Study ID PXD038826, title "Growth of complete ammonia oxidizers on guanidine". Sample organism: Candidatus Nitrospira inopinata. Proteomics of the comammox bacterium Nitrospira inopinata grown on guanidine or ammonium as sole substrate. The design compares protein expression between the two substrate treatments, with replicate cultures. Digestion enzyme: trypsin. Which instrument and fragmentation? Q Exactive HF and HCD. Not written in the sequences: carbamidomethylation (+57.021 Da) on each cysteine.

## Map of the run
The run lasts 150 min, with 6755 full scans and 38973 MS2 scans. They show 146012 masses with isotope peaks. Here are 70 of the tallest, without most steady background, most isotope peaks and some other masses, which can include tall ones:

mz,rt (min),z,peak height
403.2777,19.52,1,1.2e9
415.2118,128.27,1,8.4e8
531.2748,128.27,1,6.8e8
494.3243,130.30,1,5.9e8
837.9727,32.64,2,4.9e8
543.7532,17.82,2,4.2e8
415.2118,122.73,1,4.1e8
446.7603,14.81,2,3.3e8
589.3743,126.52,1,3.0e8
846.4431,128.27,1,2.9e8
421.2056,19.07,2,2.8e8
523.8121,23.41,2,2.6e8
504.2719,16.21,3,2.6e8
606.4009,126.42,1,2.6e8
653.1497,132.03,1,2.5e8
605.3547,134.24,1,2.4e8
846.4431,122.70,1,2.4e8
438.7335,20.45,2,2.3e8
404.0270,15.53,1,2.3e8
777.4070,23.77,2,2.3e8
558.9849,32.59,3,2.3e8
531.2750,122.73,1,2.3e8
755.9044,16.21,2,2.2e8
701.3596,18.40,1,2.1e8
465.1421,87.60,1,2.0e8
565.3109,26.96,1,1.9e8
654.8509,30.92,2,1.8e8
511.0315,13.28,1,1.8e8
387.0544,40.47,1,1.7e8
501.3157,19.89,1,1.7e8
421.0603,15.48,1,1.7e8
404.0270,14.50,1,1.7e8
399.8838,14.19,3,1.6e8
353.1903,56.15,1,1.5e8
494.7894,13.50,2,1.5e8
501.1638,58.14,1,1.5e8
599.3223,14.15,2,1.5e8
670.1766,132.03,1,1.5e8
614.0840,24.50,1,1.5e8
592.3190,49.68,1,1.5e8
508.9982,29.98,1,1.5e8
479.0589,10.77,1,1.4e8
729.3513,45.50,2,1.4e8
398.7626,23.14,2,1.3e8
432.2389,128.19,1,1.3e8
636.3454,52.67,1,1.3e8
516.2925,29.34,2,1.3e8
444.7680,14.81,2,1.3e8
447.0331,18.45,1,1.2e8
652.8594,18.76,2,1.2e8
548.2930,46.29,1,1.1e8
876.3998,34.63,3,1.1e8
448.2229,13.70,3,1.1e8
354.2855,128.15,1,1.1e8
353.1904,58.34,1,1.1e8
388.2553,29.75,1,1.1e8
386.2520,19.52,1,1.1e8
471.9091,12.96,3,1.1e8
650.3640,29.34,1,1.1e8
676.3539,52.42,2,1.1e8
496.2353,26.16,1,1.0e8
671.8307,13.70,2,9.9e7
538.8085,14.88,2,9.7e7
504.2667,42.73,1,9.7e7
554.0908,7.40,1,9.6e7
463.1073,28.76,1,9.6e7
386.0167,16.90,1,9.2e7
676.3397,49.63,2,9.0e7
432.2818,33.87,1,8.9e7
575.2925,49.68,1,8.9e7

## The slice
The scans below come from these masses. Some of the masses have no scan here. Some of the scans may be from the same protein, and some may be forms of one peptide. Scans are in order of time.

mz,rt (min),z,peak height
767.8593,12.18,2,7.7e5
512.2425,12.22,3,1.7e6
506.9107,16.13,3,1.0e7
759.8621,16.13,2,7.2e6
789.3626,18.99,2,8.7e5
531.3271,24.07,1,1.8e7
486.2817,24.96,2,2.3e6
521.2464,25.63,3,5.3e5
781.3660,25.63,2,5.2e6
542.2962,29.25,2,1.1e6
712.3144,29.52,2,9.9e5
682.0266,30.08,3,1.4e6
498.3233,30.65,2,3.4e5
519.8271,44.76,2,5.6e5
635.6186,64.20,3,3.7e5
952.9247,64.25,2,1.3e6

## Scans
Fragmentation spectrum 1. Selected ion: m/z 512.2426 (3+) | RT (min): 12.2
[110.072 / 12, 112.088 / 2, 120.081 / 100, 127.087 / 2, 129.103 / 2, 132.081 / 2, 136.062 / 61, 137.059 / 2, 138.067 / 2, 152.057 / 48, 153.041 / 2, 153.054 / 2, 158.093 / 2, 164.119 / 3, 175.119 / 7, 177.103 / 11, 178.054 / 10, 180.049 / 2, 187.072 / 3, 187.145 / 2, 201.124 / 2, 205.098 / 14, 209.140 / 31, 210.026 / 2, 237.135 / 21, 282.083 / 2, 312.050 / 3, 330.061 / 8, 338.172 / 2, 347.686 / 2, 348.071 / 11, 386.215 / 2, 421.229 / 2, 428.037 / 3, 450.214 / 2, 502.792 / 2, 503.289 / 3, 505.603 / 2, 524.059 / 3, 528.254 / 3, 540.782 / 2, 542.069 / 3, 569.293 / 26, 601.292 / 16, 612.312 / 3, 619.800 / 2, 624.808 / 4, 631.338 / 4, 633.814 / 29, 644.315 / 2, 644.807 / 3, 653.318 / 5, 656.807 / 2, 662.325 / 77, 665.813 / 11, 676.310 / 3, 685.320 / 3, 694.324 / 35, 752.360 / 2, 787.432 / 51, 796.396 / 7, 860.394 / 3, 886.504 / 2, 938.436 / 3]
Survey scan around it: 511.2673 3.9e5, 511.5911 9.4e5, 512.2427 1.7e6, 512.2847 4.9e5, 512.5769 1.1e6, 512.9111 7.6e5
Peaks accounted for:
m/z 175.119: y1
m/z 450.214: y3
m/z 676.310: y5
m/z 860.394: y7
m/z 601.292: y10++
m/z 665.813: y11++
m/z 694.324: y12++
m/z 205.098: b2
m/z 158.093: y1-NH3
m/z 386.215: y3-CH4SO
m/z 612.312: y5-CH4SO
m/z 796.396: y7-CH4SO
m/z 569.293: y10-CH4SO++
m/z 633.814: y11-CH4SO++
m/z 656.807: y11-H2O++
m/z 662.325: y12-CH4SO++
m/z 685.320: y12-H2O++
m/z 177.103: a2
m/z 112.088: immonium R-NH3
m/z 120.081: immonium F
Hits:
1. FGEGQRPSPEQM(+15.99)R (99%)
From: DUF4168 domain-containing protein (NITINOP_3321, A0A0S4KVZ7, Candidatus Nitrospira)

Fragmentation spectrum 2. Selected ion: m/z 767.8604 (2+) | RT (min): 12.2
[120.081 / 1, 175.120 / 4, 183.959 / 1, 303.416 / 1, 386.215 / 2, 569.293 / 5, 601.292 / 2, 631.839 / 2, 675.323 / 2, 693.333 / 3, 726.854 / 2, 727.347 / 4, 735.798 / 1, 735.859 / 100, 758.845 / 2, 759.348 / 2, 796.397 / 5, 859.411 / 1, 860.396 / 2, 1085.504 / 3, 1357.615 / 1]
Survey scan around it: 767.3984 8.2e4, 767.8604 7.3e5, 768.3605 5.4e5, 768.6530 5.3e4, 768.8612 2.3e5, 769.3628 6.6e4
Same neutral mass as scan 1, in a different charge state and at about the same time. Recurring here: that scan's y1, y7 and y10++.
Peaks accounted for:
m/z 175.120: y1
m/z 860.396: y7
m/z 601.292: y10++
m/z 675.323: b6
m/z 859.411: b8
m/z 1085.504: b10
m/z 386.215: y3-CH4SO
m/z 796.397: y7-CH4SO
m/z 569.293: y10-CH4SO++
m/z 735.859: precursor-CH4SO++
m/z 759.348: precursor-NH3++
m/z 120.081: immonium F
Hits:
1. FGEGQRPSPEQM(+15.99)R (90%)
From: DUF4168 domain-containing protein (NITINOP_3321, A0A0S4KVZ7, Candidatus Nitrospira)

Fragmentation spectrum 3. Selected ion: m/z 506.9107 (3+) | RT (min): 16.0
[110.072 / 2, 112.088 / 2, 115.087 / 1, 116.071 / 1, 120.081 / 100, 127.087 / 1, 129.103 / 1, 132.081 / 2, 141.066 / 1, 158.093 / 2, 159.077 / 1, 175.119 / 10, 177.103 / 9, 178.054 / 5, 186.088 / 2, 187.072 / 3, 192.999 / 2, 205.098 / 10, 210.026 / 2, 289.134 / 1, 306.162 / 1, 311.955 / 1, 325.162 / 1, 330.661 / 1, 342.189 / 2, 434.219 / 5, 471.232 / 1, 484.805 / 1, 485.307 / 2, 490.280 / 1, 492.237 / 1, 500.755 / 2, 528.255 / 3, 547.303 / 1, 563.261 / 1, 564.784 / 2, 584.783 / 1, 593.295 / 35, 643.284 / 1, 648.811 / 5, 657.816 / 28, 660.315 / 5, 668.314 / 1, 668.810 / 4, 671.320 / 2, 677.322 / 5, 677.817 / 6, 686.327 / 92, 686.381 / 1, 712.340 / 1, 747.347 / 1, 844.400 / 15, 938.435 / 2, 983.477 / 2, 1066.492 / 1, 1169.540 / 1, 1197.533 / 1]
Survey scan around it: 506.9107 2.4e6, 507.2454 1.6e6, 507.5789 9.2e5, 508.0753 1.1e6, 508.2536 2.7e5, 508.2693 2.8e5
Compared with scan 1, the neutral mass is about 16.00 Da lighter. The peaks in common include that scan's b2 and y1. Moved by the same mass, divided by the ion's charge: that scan's y3 to 434.219, y5 to 660.315, y7 to 844.400, y10++ to 593.295, y11++ to 657.816.
Peaks accounted for:
m/z 175.119: y1
m/z 306.162: y2
m/z 434.219: y3
m/z 563.261: y4
m/z 660.315: y5
m/z 330.661: y5++
m/z 747.347: y6
m/z 844.400: y7
m/z 500.755: y8++
m/z 564.784: y9++
m/z 593.295: y10++
m/z 657.816: y11++
m/z 686.327: y12++
m/z 205.098: b2
m/z 158.093: y1-NH3
m/z 289.134: y2-NH3
m/z 643.284: y5-NH3
m/z 983.477: y8-NH3
m/z 492.237: y8-NH3++
m/z 584.783: y10-NH3++
m/z 648.811: y11-H2O++
m/z 677.322: y12-H2O++
m/z 677.817: y12-NH3++
m/z 177.103: a2
m/z 159.077: GE-CO internal
m/z 186.088: GQ internal
m/z 187.072: GE internal
m/z 342.189: GQR internal
m/z 471.232: EGQR internal
m/z 112.088: immonium R-NH3
m/z 120.081: immonium F
Hits:
1. FGEGQRPSPEQMR (99%)
From: DUF4168 domain-containing protein (NITINOP_3321, A0A0S4KVZ7, Candidatus Nitrospira)

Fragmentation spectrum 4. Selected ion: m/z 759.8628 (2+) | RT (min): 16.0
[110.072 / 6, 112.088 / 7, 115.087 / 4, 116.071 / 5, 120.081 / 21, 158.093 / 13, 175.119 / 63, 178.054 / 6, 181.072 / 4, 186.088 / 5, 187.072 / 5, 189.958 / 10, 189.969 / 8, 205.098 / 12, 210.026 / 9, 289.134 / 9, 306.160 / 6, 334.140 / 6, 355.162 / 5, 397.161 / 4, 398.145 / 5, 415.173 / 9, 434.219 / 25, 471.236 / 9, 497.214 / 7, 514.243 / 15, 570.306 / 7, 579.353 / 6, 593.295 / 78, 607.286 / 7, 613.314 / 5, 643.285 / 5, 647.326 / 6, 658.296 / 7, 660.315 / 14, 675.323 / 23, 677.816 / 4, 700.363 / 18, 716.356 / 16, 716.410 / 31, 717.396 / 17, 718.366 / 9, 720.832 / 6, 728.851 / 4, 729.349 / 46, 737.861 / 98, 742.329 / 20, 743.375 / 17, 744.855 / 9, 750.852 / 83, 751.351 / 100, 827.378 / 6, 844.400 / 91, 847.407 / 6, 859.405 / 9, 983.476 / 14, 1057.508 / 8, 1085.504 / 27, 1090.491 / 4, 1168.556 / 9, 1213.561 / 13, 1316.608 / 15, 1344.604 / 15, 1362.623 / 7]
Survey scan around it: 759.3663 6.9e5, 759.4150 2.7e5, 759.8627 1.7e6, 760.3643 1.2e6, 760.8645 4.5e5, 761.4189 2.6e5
The same neutral mass as scan 3, at another charge and at about the same time. The peaks in common include that scan's b2, y1, y2, y3, y5, y7 and y10++.
Peaks accounted for:
m/z 175.119: y1
m/z 306.160: y2
m/z 434.219: y3
m/z 660.315: y5
m/z 844.400: y7
m/z 593.295: y10++
m/z 205.098: b2
m/z 334.140: b3
m/z 675.323: b6
m/z 859.405: b8
m/z 1085.504: b10
m/z 1213.561: b11
m/z 607.286: b11++
m/z 1344.604: b12
m/z 158.093: y1-NH3
m/z 289.134: y2-NH3
m/z 643.285: y5-NH3
m/z 827.378: y7-NH3
m/z 983.476: y8-NH3
m/z 1168.556: y10-NH3
m/z 677.816: y12-NH3++
m/z 658.296: b6-NH3
m/z 647.326: a6
m/z 1057.508: a10
m/z 1316.608: a12
m/z 750.852: precursor-H2O++
m/z 751.351: precursor-NH3++
m/z 186.088: GQ internal
m/z 187.072: GE internal
m/z 355.162: PEQ internal
m/z 112.088: immonium R-NH3
m/z 120.081: immonium F
Hits:
1. FGEGQRPSPEQMR (99%)
From: DUF4168 domain-containing protein (NITINOP_3321, A0A0S4KVZ7, Candidatus Nitrospira)

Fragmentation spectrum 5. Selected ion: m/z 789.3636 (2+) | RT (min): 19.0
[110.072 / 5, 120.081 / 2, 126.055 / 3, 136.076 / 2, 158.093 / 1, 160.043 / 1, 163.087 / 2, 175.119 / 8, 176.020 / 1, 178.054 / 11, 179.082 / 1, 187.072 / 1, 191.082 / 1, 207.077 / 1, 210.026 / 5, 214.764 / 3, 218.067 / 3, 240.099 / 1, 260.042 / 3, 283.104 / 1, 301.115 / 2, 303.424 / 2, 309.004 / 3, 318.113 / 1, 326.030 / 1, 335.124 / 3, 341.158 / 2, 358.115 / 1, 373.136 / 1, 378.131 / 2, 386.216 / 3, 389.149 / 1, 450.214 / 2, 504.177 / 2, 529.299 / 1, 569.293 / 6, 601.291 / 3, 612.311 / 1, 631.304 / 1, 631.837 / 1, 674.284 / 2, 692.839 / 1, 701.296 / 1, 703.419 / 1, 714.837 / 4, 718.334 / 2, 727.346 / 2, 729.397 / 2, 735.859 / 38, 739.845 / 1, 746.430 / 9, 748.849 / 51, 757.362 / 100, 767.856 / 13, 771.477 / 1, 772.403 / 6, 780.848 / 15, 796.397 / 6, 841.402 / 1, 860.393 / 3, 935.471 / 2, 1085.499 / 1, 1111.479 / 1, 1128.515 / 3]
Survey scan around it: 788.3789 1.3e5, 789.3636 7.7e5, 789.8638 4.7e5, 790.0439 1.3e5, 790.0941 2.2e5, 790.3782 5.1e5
Peaks accounted for:
m/z 175.119: y1
m/z 450.214: y3
m/z 860.393: y7
m/z 601.291: y10++
m/z 191.082: b1
m/z 718.334: b6
m/z 1128.515: b10
m/z 158.093: y1-NH3
m/z 386.216: y3-CH4SO
m/z 612.311: y5-CH4SO
m/z 796.397: y7-CH4SO
m/z 569.293: y10-CH4SO++
m/z 701.296: b6-NH3
m/z 1111.479: b10-NH3
m/z 163.087: a1
m/z 757.362: precursor-CH4SO++
m/z 780.848: precursor-NH3++
m/z 120.081: immonium F
Hits:
1. (+43.01)-FGEGQRPSPEQM(+15.99)R (40%)
From: DUF4168 domain-containing protein (NITINOP_3321, A0A0S4KVZ7, Candidatus Nitrospira), if the peptide is right

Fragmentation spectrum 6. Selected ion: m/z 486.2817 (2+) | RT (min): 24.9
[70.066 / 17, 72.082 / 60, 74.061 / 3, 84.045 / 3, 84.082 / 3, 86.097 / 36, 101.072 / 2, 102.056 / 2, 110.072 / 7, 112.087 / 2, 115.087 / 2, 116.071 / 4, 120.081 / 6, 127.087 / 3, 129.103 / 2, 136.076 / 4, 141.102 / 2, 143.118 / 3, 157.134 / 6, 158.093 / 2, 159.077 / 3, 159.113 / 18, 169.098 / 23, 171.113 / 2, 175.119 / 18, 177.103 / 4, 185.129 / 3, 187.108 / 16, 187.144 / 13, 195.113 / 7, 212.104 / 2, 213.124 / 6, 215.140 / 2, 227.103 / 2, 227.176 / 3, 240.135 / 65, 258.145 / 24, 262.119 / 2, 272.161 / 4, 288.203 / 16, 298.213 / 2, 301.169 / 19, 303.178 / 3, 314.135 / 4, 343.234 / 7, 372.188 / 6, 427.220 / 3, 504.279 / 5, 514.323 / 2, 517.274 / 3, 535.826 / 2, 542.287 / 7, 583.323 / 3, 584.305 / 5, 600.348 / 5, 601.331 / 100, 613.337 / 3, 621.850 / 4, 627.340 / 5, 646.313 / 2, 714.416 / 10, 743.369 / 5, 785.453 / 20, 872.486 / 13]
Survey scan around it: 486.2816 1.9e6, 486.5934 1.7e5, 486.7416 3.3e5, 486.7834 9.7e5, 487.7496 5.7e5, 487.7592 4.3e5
Peaks accounted for:
m/z 175.119: y1
m/z 288.203: y2
m/z 504.279: y4
m/z 601.331: y5
m/z 301.169: y5++
m/z 714.416: y6
m/z 785.453: y7
m/z 872.486: y8
m/z 187.108: b2
m/z 258.145: b3
m/z 158.093: y1-NH3
m/z 583.323: y5-H2O
m/z 584.305: y5-NH3
m/z 169.098: b2-H2O
m/z 240.135: b3-H2O
m/z 159.113: a2
m/z 157.134: AL-CO internal
m/z 159.077: SA internal
m/z 185.129: AL internal
m/z 272.161: SAL internal
m/z 314.135: PSE internal
m/z 427.220: LPSE internal
m/z 70.066: immonium P
m/z 72.082: immonium V
m/z 84.045: immonium E-H2O
m/z 86.097: immonium L/I
m/z 102.056: immonium E
m/z 112.087: immonium R-NH3
Hits:
1. VSALPSELR (99%)
From: KOW domain-containing protein (NITINOP_2847, A0A0S4KZD6, Candidatus Nitrospira)

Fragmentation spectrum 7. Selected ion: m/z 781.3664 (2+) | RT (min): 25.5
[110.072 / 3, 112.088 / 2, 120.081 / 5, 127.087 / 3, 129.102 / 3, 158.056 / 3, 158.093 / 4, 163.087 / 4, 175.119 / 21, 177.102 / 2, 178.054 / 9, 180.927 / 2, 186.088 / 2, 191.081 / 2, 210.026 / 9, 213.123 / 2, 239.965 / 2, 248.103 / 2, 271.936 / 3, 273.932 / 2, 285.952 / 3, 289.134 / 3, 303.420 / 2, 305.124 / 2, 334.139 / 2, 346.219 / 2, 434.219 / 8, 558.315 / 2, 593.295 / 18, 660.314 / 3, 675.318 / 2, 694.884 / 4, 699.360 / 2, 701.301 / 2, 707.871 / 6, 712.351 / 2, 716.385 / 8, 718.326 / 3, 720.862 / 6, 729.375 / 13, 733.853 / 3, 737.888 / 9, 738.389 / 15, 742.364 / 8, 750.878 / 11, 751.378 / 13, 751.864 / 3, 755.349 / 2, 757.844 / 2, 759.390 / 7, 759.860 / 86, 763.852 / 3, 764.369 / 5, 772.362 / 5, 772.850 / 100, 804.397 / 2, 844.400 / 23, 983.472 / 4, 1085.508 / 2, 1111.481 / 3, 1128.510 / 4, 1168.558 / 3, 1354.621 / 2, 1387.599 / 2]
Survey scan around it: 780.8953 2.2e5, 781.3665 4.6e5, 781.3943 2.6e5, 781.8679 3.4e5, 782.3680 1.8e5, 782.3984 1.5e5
Relative to scan 4, the neutral mass is about 43.01 Da heavier. Recurring here: scan 4's y1, y3, y5, y7 and y10++. Shifted by that mass: scan 4's b2 to 248.103, b6 to 718.326, b10 to 1128.510, b12 to 1387.599.
Peaks accounted for:
m/z 175.119: y1
m/z 434.219: y3
m/z 660.314: y5
m/z 844.400: y7
m/z 593.295: y10++
m/z 191.081: b1
m/z 248.103: b2
m/z 718.326: b6
m/z 1128.510: b10
m/z 1387.599: b12
m/z 158.093: y1-NH3
m/z 289.134: y2-NH3
m/z 983.472: y8-NH3
m/z 1168.558: y10-NH3
m/z 1354.621: y12-NH3
m/z 701.301: b6-NH3
m/z 1111.481: b10-NH3
m/z 163.087: a1
m/z 772.362: precursor-H2O++
m/z 772.850: precursor-NH3++
m/z 186.088: GQ internal
m/z 112.088: immonium R-NH3
m/z 120.081: immonium F
Hits:
1. (+43.01)-FGEGQRPSPEQMR (90%)
From: DUF4168 domain-containing protein (NITINOP_3321, A0A0S4KVZ7, Candidatus Nitrospira)

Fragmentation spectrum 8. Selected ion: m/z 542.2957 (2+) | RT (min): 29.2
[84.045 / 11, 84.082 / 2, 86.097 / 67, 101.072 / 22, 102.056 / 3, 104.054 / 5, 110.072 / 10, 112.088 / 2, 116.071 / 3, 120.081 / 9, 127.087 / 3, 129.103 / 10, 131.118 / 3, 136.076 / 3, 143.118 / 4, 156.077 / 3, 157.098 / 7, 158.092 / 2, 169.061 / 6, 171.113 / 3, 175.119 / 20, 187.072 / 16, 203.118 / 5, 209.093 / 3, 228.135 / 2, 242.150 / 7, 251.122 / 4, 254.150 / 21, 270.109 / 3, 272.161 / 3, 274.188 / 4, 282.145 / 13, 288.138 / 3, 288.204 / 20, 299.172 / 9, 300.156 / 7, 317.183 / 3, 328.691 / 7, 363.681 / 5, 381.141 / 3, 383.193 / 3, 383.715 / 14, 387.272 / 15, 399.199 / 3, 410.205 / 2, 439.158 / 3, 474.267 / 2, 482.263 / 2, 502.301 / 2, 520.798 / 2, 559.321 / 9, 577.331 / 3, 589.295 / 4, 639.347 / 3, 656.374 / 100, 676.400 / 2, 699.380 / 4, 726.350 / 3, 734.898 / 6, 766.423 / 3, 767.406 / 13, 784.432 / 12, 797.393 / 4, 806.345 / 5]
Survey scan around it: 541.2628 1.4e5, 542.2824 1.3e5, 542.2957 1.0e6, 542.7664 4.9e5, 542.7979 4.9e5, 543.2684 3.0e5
Peaks accounted for:
m/z 175.119: y1
m/z 274.188: y2
m/z 387.272: y3
m/z 502.301: y4
m/z 559.321: y5
m/z 656.374: y6
m/z 328.691: y6++
m/z 784.432: y7
m/z 187.072: b2
m/z 300.156: b3
m/z 158.092: y1-NH3
m/z 639.347: y6-NH3
m/z 766.423: y7-H2O
m/z 767.406: y7-NH3
m/z 383.715: y7-H2O++
m/z 169.061: b2-H2O
m/z 282.145: b3-H2O
m/z 410.205: b4-H2O
m/z 102.056: a1
m/z 272.161: a3
m/z 143.118: GI-CO internal
m/z 171.113: GI internal
m/z 242.150: IQ internal
m/z 270.109: PGD internal
m/z 299.172: GIQ internal
m/z 383.193: PGDL internal
m/z 482.263: PGDLV internal
m/z 84.045: immonium E-H2O
m/z 86.097: immonium L/I
m/z 101.072: immonium Q
m/z 112.088: immonium R-NH3
Hits:
1. EGIQPGDLVR (99%)
From: KOW domain-containing protein (NITINOP_2847, A0A0S4KZD6, Candidatus Nitrospira)

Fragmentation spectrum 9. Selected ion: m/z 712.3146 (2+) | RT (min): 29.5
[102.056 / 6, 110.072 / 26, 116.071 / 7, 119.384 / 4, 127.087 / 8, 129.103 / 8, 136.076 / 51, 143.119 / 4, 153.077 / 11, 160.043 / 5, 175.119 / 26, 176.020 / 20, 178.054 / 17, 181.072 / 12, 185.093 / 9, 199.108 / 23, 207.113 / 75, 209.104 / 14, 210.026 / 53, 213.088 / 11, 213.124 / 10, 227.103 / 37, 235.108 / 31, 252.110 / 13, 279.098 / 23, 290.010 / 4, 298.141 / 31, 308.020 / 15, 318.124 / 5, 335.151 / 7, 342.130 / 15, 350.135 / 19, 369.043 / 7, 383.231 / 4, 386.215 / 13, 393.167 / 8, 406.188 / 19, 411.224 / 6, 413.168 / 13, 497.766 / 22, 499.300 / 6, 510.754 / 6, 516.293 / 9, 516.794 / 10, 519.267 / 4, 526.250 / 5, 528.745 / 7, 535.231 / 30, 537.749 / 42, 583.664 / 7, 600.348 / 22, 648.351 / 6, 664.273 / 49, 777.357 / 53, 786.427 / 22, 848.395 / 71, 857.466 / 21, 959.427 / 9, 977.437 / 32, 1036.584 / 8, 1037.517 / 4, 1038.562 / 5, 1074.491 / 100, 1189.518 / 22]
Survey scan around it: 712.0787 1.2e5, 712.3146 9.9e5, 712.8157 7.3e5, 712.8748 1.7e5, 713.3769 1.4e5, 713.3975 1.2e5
Peaks accounted for:
m/z 175.119: y1
m/z 335.151: y2
m/z 406.188: y3
m/z 535.231: y4
m/z 664.273: y5
m/z 777.357: y6
m/z 848.395: y7
m/z 977.437: y8
m/z 1074.491: y9
m/z 537.749: y9++
m/z 1189.518: y10
m/z 235.108: b2
m/z 350.135: b3
m/z 318.124: y2-NH3
m/z 959.427: y8-H2O
m/z 528.745: y9-H2O++
m/z 207.113: a2
m/z 185.093: DP-CO internal
m/z 199.108: PE-CO internal
m/z 213.088: DP internal
m/z 227.103: PE internal
m/z 279.098: YD internal
m/z 298.141: PEA internal
m/z 342.130: DPE internal
m/z 411.224: PEAL internal
m/z 413.168: DPEA internal
m/z 102.056: immonium E
m/z 136.076: immonium Y
Hits:
1. AYDPEALEEACR (99%)
From: UDP-glucose 6-dehydrogenase (rkpK, A0A0S4KP99, Candidatus Nitrospira)

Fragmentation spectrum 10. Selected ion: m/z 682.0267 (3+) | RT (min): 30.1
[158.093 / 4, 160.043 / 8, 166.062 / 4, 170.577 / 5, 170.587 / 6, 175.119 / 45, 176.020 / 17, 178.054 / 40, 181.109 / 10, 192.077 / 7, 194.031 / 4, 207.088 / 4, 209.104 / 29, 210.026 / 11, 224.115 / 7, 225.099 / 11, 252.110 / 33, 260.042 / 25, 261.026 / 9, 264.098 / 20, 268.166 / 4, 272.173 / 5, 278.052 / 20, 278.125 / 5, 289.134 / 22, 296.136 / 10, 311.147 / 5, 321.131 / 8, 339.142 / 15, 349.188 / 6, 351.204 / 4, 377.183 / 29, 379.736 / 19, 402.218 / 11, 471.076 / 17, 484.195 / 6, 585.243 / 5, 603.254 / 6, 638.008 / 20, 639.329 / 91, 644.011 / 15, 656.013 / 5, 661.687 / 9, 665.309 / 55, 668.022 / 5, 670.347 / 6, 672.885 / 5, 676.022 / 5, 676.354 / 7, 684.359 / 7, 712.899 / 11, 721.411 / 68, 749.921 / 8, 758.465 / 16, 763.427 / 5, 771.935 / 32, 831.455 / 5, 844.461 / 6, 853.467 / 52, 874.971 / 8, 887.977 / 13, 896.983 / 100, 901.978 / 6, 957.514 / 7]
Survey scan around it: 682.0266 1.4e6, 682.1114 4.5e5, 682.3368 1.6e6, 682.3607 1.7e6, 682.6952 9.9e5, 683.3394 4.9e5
Peaks accounted for:
m/z 175.119: y1
m/z 758.465: y6
m/z 379.736: y6++
m/z 672.885: y12++
m/z 721.411: y13++
m/z 771.935: y14++
m/z 853.467: y15++
m/z 896.983: y16++
m/z 644.011: y17+++
m/z 252.110: b2
m/z 339.142: b3
m/z 603.254: b5
m/z 158.093: y1-NH3
m/z 957.514: y8-NH3
m/z 712.899: y13-NH3++
m/z 763.427: y14-NH3++
m/z 844.461: y15-H2O++
m/z 887.977: y16-H2O++
m/z 321.131: b3-H2O
m/z 484.195: b4-H2O
m/z 585.243: b5-H2O
m/z 224.115: a2
m/z 311.147: a3
m/z 676.022: precursor-H2O+++
m/z 676.354: precursor-NH3+++
m/z 207.088: HS-H2O internal
m/z 225.099: HS internal
m/z 268.166: PGL internal
Hits:
1. (+43.01)-AHSYTPGLTVTDQTVVRR (40%)
From: KOW domain-containing protein (NITINOP_2847, A0A0S4KZD6, Candidatus Nitrospira), if the peptide is right

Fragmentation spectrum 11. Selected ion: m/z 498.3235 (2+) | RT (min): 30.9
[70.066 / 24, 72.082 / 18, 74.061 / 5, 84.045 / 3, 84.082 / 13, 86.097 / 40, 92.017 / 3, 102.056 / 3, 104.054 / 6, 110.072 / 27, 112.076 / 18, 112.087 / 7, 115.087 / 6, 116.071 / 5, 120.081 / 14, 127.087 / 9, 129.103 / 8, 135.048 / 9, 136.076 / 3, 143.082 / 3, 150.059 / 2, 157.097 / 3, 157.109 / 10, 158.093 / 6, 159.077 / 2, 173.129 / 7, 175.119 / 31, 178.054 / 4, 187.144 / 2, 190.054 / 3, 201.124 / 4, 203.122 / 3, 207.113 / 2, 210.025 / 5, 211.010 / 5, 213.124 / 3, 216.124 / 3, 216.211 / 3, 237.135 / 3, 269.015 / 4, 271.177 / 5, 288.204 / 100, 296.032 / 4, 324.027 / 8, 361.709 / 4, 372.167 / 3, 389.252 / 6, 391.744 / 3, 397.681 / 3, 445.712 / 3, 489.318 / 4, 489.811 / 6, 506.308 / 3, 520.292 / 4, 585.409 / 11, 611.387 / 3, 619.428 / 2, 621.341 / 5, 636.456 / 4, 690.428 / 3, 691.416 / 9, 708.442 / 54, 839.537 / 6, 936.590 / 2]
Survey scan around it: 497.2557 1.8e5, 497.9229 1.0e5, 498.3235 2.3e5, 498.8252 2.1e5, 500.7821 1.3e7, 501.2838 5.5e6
Peaks accounted for:
m/z 175.119: y1
m/z 288.204: y2
m/z 839.537: y7
m/z 708.442: b6
m/z 157.109: y1-H2O
m/z 158.093: y1-NH3
m/z 271.177: y2-NH3
m/z 611.387: y5-H2O
m/z 237.135: b2-NH3
m/z 690.428: b6-H2O
m/z 691.416: b6-NH3
m/z 489.318: precursor-H2O++
m/z 489.811: precursor-NH3++
m/z 70.066: immonium P
m/z 86.097: immonium L/I
m/z 112.087: immonium R-NH3
Hits:
1. RPLLLDLR (90%)
From: UDP-glucose 6-dehydrogenase (rkpK, A0A0S4KP99, Candidatus Nitrospira)

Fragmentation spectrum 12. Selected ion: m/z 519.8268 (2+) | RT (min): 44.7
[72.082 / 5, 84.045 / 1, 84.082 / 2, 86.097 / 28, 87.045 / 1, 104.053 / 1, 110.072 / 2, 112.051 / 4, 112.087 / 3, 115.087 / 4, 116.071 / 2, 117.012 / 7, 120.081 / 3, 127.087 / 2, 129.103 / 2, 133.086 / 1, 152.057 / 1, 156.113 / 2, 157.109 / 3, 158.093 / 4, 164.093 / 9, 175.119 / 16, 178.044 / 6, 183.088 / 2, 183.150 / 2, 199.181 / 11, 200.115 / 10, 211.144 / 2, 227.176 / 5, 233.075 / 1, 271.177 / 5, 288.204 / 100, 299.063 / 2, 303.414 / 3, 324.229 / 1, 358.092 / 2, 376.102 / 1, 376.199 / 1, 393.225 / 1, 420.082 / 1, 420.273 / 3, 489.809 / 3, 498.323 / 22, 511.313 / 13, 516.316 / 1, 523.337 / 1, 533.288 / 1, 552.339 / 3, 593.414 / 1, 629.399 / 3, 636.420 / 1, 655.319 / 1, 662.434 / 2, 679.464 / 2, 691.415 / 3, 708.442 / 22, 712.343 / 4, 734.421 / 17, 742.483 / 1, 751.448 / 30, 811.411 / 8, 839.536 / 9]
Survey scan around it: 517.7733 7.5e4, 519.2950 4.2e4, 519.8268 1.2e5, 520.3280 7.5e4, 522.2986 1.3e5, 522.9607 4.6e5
Relative to scan 11, the neutral mass is about 43.01 Da heavier. The peaks in common include that scan's y1, y2 and y7. Moved by the same mass: scan 11's b6 to 751.448.
Peaks accounted for:
m/z 175.119: y1
m/z 288.204: y2
m/z 516.316: y4
m/z 629.399: y5
m/z 742.483: y6
m/z 839.536: y7
m/z 420.273: y7++
m/z 200.115: b1
m/z 523.337: b4
m/z 636.420: b5
m/z 751.448: b6
m/z 157.109: y1-H2O
m/z 158.093: y1-NH3
m/z 271.177: y2-NH3
m/z 393.225: b3-NH3
m/z 734.421: b6-NH3
m/z 511.313: precursor-NH3++
m/z 183.150: PL-CO internal
m/z 199.181: LL-CO internal
m/z 211.144: PL internal
m/z 227.176: LL internal
m/z 324.229: PLL internal
m/z 552.339: PLLLD internal
m/z 86.097: immonium L/I
m/z 112.087: immonium R-NH3
Hits:
1. (+43.01)-RPLLLDLR (85%)
From: UDP-glucose 6-dehydrogenase (rkpK, A0A0S4KP99, Candidatus Nitrospira)

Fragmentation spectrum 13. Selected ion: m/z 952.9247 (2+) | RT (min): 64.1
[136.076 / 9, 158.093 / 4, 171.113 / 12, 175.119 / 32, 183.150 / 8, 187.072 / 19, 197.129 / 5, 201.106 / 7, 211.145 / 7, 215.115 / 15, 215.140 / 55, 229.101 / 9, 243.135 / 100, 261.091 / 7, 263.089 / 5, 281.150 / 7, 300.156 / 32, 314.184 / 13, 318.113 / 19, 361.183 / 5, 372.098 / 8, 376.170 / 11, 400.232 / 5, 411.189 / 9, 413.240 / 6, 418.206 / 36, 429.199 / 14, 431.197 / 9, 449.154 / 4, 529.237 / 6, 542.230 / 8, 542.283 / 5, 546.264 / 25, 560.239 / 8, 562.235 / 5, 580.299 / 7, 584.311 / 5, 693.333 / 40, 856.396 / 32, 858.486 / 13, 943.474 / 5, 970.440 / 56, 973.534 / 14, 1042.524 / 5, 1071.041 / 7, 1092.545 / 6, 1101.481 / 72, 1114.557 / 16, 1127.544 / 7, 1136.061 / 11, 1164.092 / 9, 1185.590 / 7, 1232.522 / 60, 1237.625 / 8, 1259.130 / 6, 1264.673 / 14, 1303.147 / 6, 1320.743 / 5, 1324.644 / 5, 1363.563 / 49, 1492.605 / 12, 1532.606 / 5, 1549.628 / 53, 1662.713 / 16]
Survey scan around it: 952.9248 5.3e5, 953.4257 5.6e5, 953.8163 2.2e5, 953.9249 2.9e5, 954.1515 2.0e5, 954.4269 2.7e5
Peaks accounted for:
m/z 175.119: y1
m/z 361.183: y3
m/z 418.206: y4
m/z 546.264: y5
m/z 693.333: y6
m/z 856.396: y7
m/z 970.440: y8
m/z 1101.481: y9
m/z 1232.522: y10
m/z 1363.563: y11
m/z 1492.605: y12
m/z 1549.628: y13
m/z 1662.713: y14
m/z 243.135: b2
m/z 413.240: b4
m/z 542.283: b5
m/z 158.093: y1-NH3
m/z 529.237: y5-NH3
m/z 1532.606: y13-NH3
m/z 215.140: a2
m/z 171.113: IG internal
m/z 187.072: GE internal
m/z 261.091: EM internal
m/z 263.089: MM internal
m/z 300.156: EIG internal
m/z 318.113: GEM internal
m/z 429.199: EIGE internal
m/z 431.197: IGEM internal
m/z 449.154: GEMM internal
m/z 136.076: immonium Y
Hits:
1. IEIGEMMMNYFQGGER (99%)
From: DUF4168 domain-containing protein (NITINOP_3321, A0A0S4KVZ7, Candidatus Nitrospira)

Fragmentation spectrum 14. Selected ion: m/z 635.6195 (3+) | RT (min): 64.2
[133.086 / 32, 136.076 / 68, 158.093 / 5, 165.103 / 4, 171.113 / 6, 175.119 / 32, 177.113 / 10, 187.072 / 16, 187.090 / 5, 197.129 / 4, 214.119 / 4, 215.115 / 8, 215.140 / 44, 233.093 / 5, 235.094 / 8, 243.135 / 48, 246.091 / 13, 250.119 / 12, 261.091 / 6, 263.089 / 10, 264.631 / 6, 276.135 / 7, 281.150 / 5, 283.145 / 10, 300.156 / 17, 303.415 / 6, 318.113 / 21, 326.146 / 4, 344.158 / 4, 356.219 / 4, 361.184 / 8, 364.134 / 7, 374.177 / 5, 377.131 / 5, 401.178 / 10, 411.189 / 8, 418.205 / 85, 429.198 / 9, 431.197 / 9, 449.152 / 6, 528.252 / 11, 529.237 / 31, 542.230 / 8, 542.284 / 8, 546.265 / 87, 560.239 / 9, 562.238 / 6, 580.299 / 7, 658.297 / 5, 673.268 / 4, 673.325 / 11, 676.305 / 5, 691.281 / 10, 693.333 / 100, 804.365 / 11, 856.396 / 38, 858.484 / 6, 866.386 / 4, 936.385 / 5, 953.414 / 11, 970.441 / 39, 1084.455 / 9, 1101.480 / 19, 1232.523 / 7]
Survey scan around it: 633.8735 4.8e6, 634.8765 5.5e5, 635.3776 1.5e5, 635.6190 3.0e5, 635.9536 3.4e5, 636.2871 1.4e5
The same neutral mass as scan 13, at another charge and at about the same time. Recurring here: scan 13's y3, y4, y5, y6, y7, y8, y9 and y10.
Peaks accounted for:
m/z 175.119: y1
m/z 361.184: y3
m/z 418.205: y4
m/z 546.265: y5
m/z 693.333: y6
m/z 856.396: y7
m/z 970.441: y8
m/z 1101.480: y9
m/z 1232.523: y10
m/z 243.135: b2
m/z 356.219: b3
m/z 542.284: b5
m/z 673.325: b6
m/z 804.365: b7
m/z 158.093: y1-NH3
m/z 344.158: y3-NH3
m/z 401.178: y4-NH3
m/z 528.252: y5-H2O
m/z 529.237: y5-NH3
m/z 264.631: y5-H2O++
m/z 676.305: y6-NH3
m/z 953.414: y8-NH3
m/z 1084.455: y9-NH3
m/z 215.140: a2
m/z 171.113: IG internal
m/z 187.072: GE internal
m/z 235.094: MM-CO internal
m/z 246.091: MN internal
m/z 261.091: EM internal
m/z 263.089: MM internal
m/z 276.135: FQ internal
m/z 300.156: EIG internal
m/z 318.113: GEM internal
m/z 377.131: MMN internal
m/z 429.198: EIGE internal
m/z 431.197: IGEM internal
m/z 449.152: GEMM internal
m/z 136.076: immonium Y
Hits:
1. IEIGEMMMNYFQGGER (99%)
From: DUF4168 domain-containing protein (NITINOP_3321, A0A0S4KVZ7, Candidatus Nitrospira)

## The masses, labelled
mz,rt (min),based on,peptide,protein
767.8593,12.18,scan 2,FGEGQRPSPEQM(+15.99)R,DUF4168 domain-containing protein (A0A0S4KVZ7)
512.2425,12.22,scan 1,FGEGQRPSPEQM(+15.99)R,DUF4168 domain-containing protein (A0A0S4KVZ7)
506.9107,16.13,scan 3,FGEGQRPSPEQMR,DUF4168 domain-containing protein (A0A0S4KVZ7)
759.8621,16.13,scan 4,FGEGQRPSPEQMR,DUF4168 domain-containing protein (A0A0S4KVZ7)
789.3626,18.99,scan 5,(+43.01)-FGEGQRPSPEQM(+15.99)R (only a guess),"DUF4168 domain-containing protein (A0A0S4KVZ7), if the peptide is right"
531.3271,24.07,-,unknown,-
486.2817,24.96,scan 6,VSALPSELR,KOW domain-containing protein (A0A0S4KZD6)
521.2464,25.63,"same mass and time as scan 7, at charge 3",(+43.01)-FGEGQRPSPEQMR,DUF4168 domain-containing protein (A0A0S4KVZ7)
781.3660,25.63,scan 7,(+43.01)-FGEGQRPSPEQMR,DUF4168 domain-containing protein (A0A0S4KVZ7)
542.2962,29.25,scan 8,EGIQPGDLVR,KOW domain-containing protein (A0A0S4KZD6)
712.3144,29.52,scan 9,AYDPEALEEACR,rkpK
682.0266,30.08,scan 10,(+43.01)-AHSYTPGLTVTDQTVVRR (only a guess),"KOW domain-containing protein (A0A0S4KZD6), if the peptide is right"
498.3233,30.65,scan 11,RPLLLDLR,rkpK
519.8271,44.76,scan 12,(+43.01)-RPLLLDLR,rkpK
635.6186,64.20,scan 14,IEIGEMMMNYFQGGER,DUF4168 domain-containing protein (A0A0S4KVZ7)
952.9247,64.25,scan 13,IEIGEMMMNYFQGGER,DUF4168 domain-containing protein (A0A0S4KVZ7)

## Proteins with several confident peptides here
- Scans 1, 2, 3, 4, 7, 13 and 14: 2 peptides of DUF4168 domain-containing protein (NITINOP_3321, A0A0S4KVZ7, Candidatus Nitrospira). These scans cover residues 37-65 of its 135 residues. Scan 5 may belong here too.
- Scans 6 and 8: 2 peptides of KOW domain-containing protein (NITINOP_2847, A0A0S4KZD6, Candidatus Nitrospira). These scans cover residues 312-321 and 334-342 of its 376 residues. Scan 10 may belong here too.
- Scans 9, 11 and 12: 2 peptides of UDP-glucose 6-dehydrogenase (rkpK, A0A0S4KP99, Candidatus Nitrospira). These scans cover residues 350-361 and 405-412 of its 441 residues.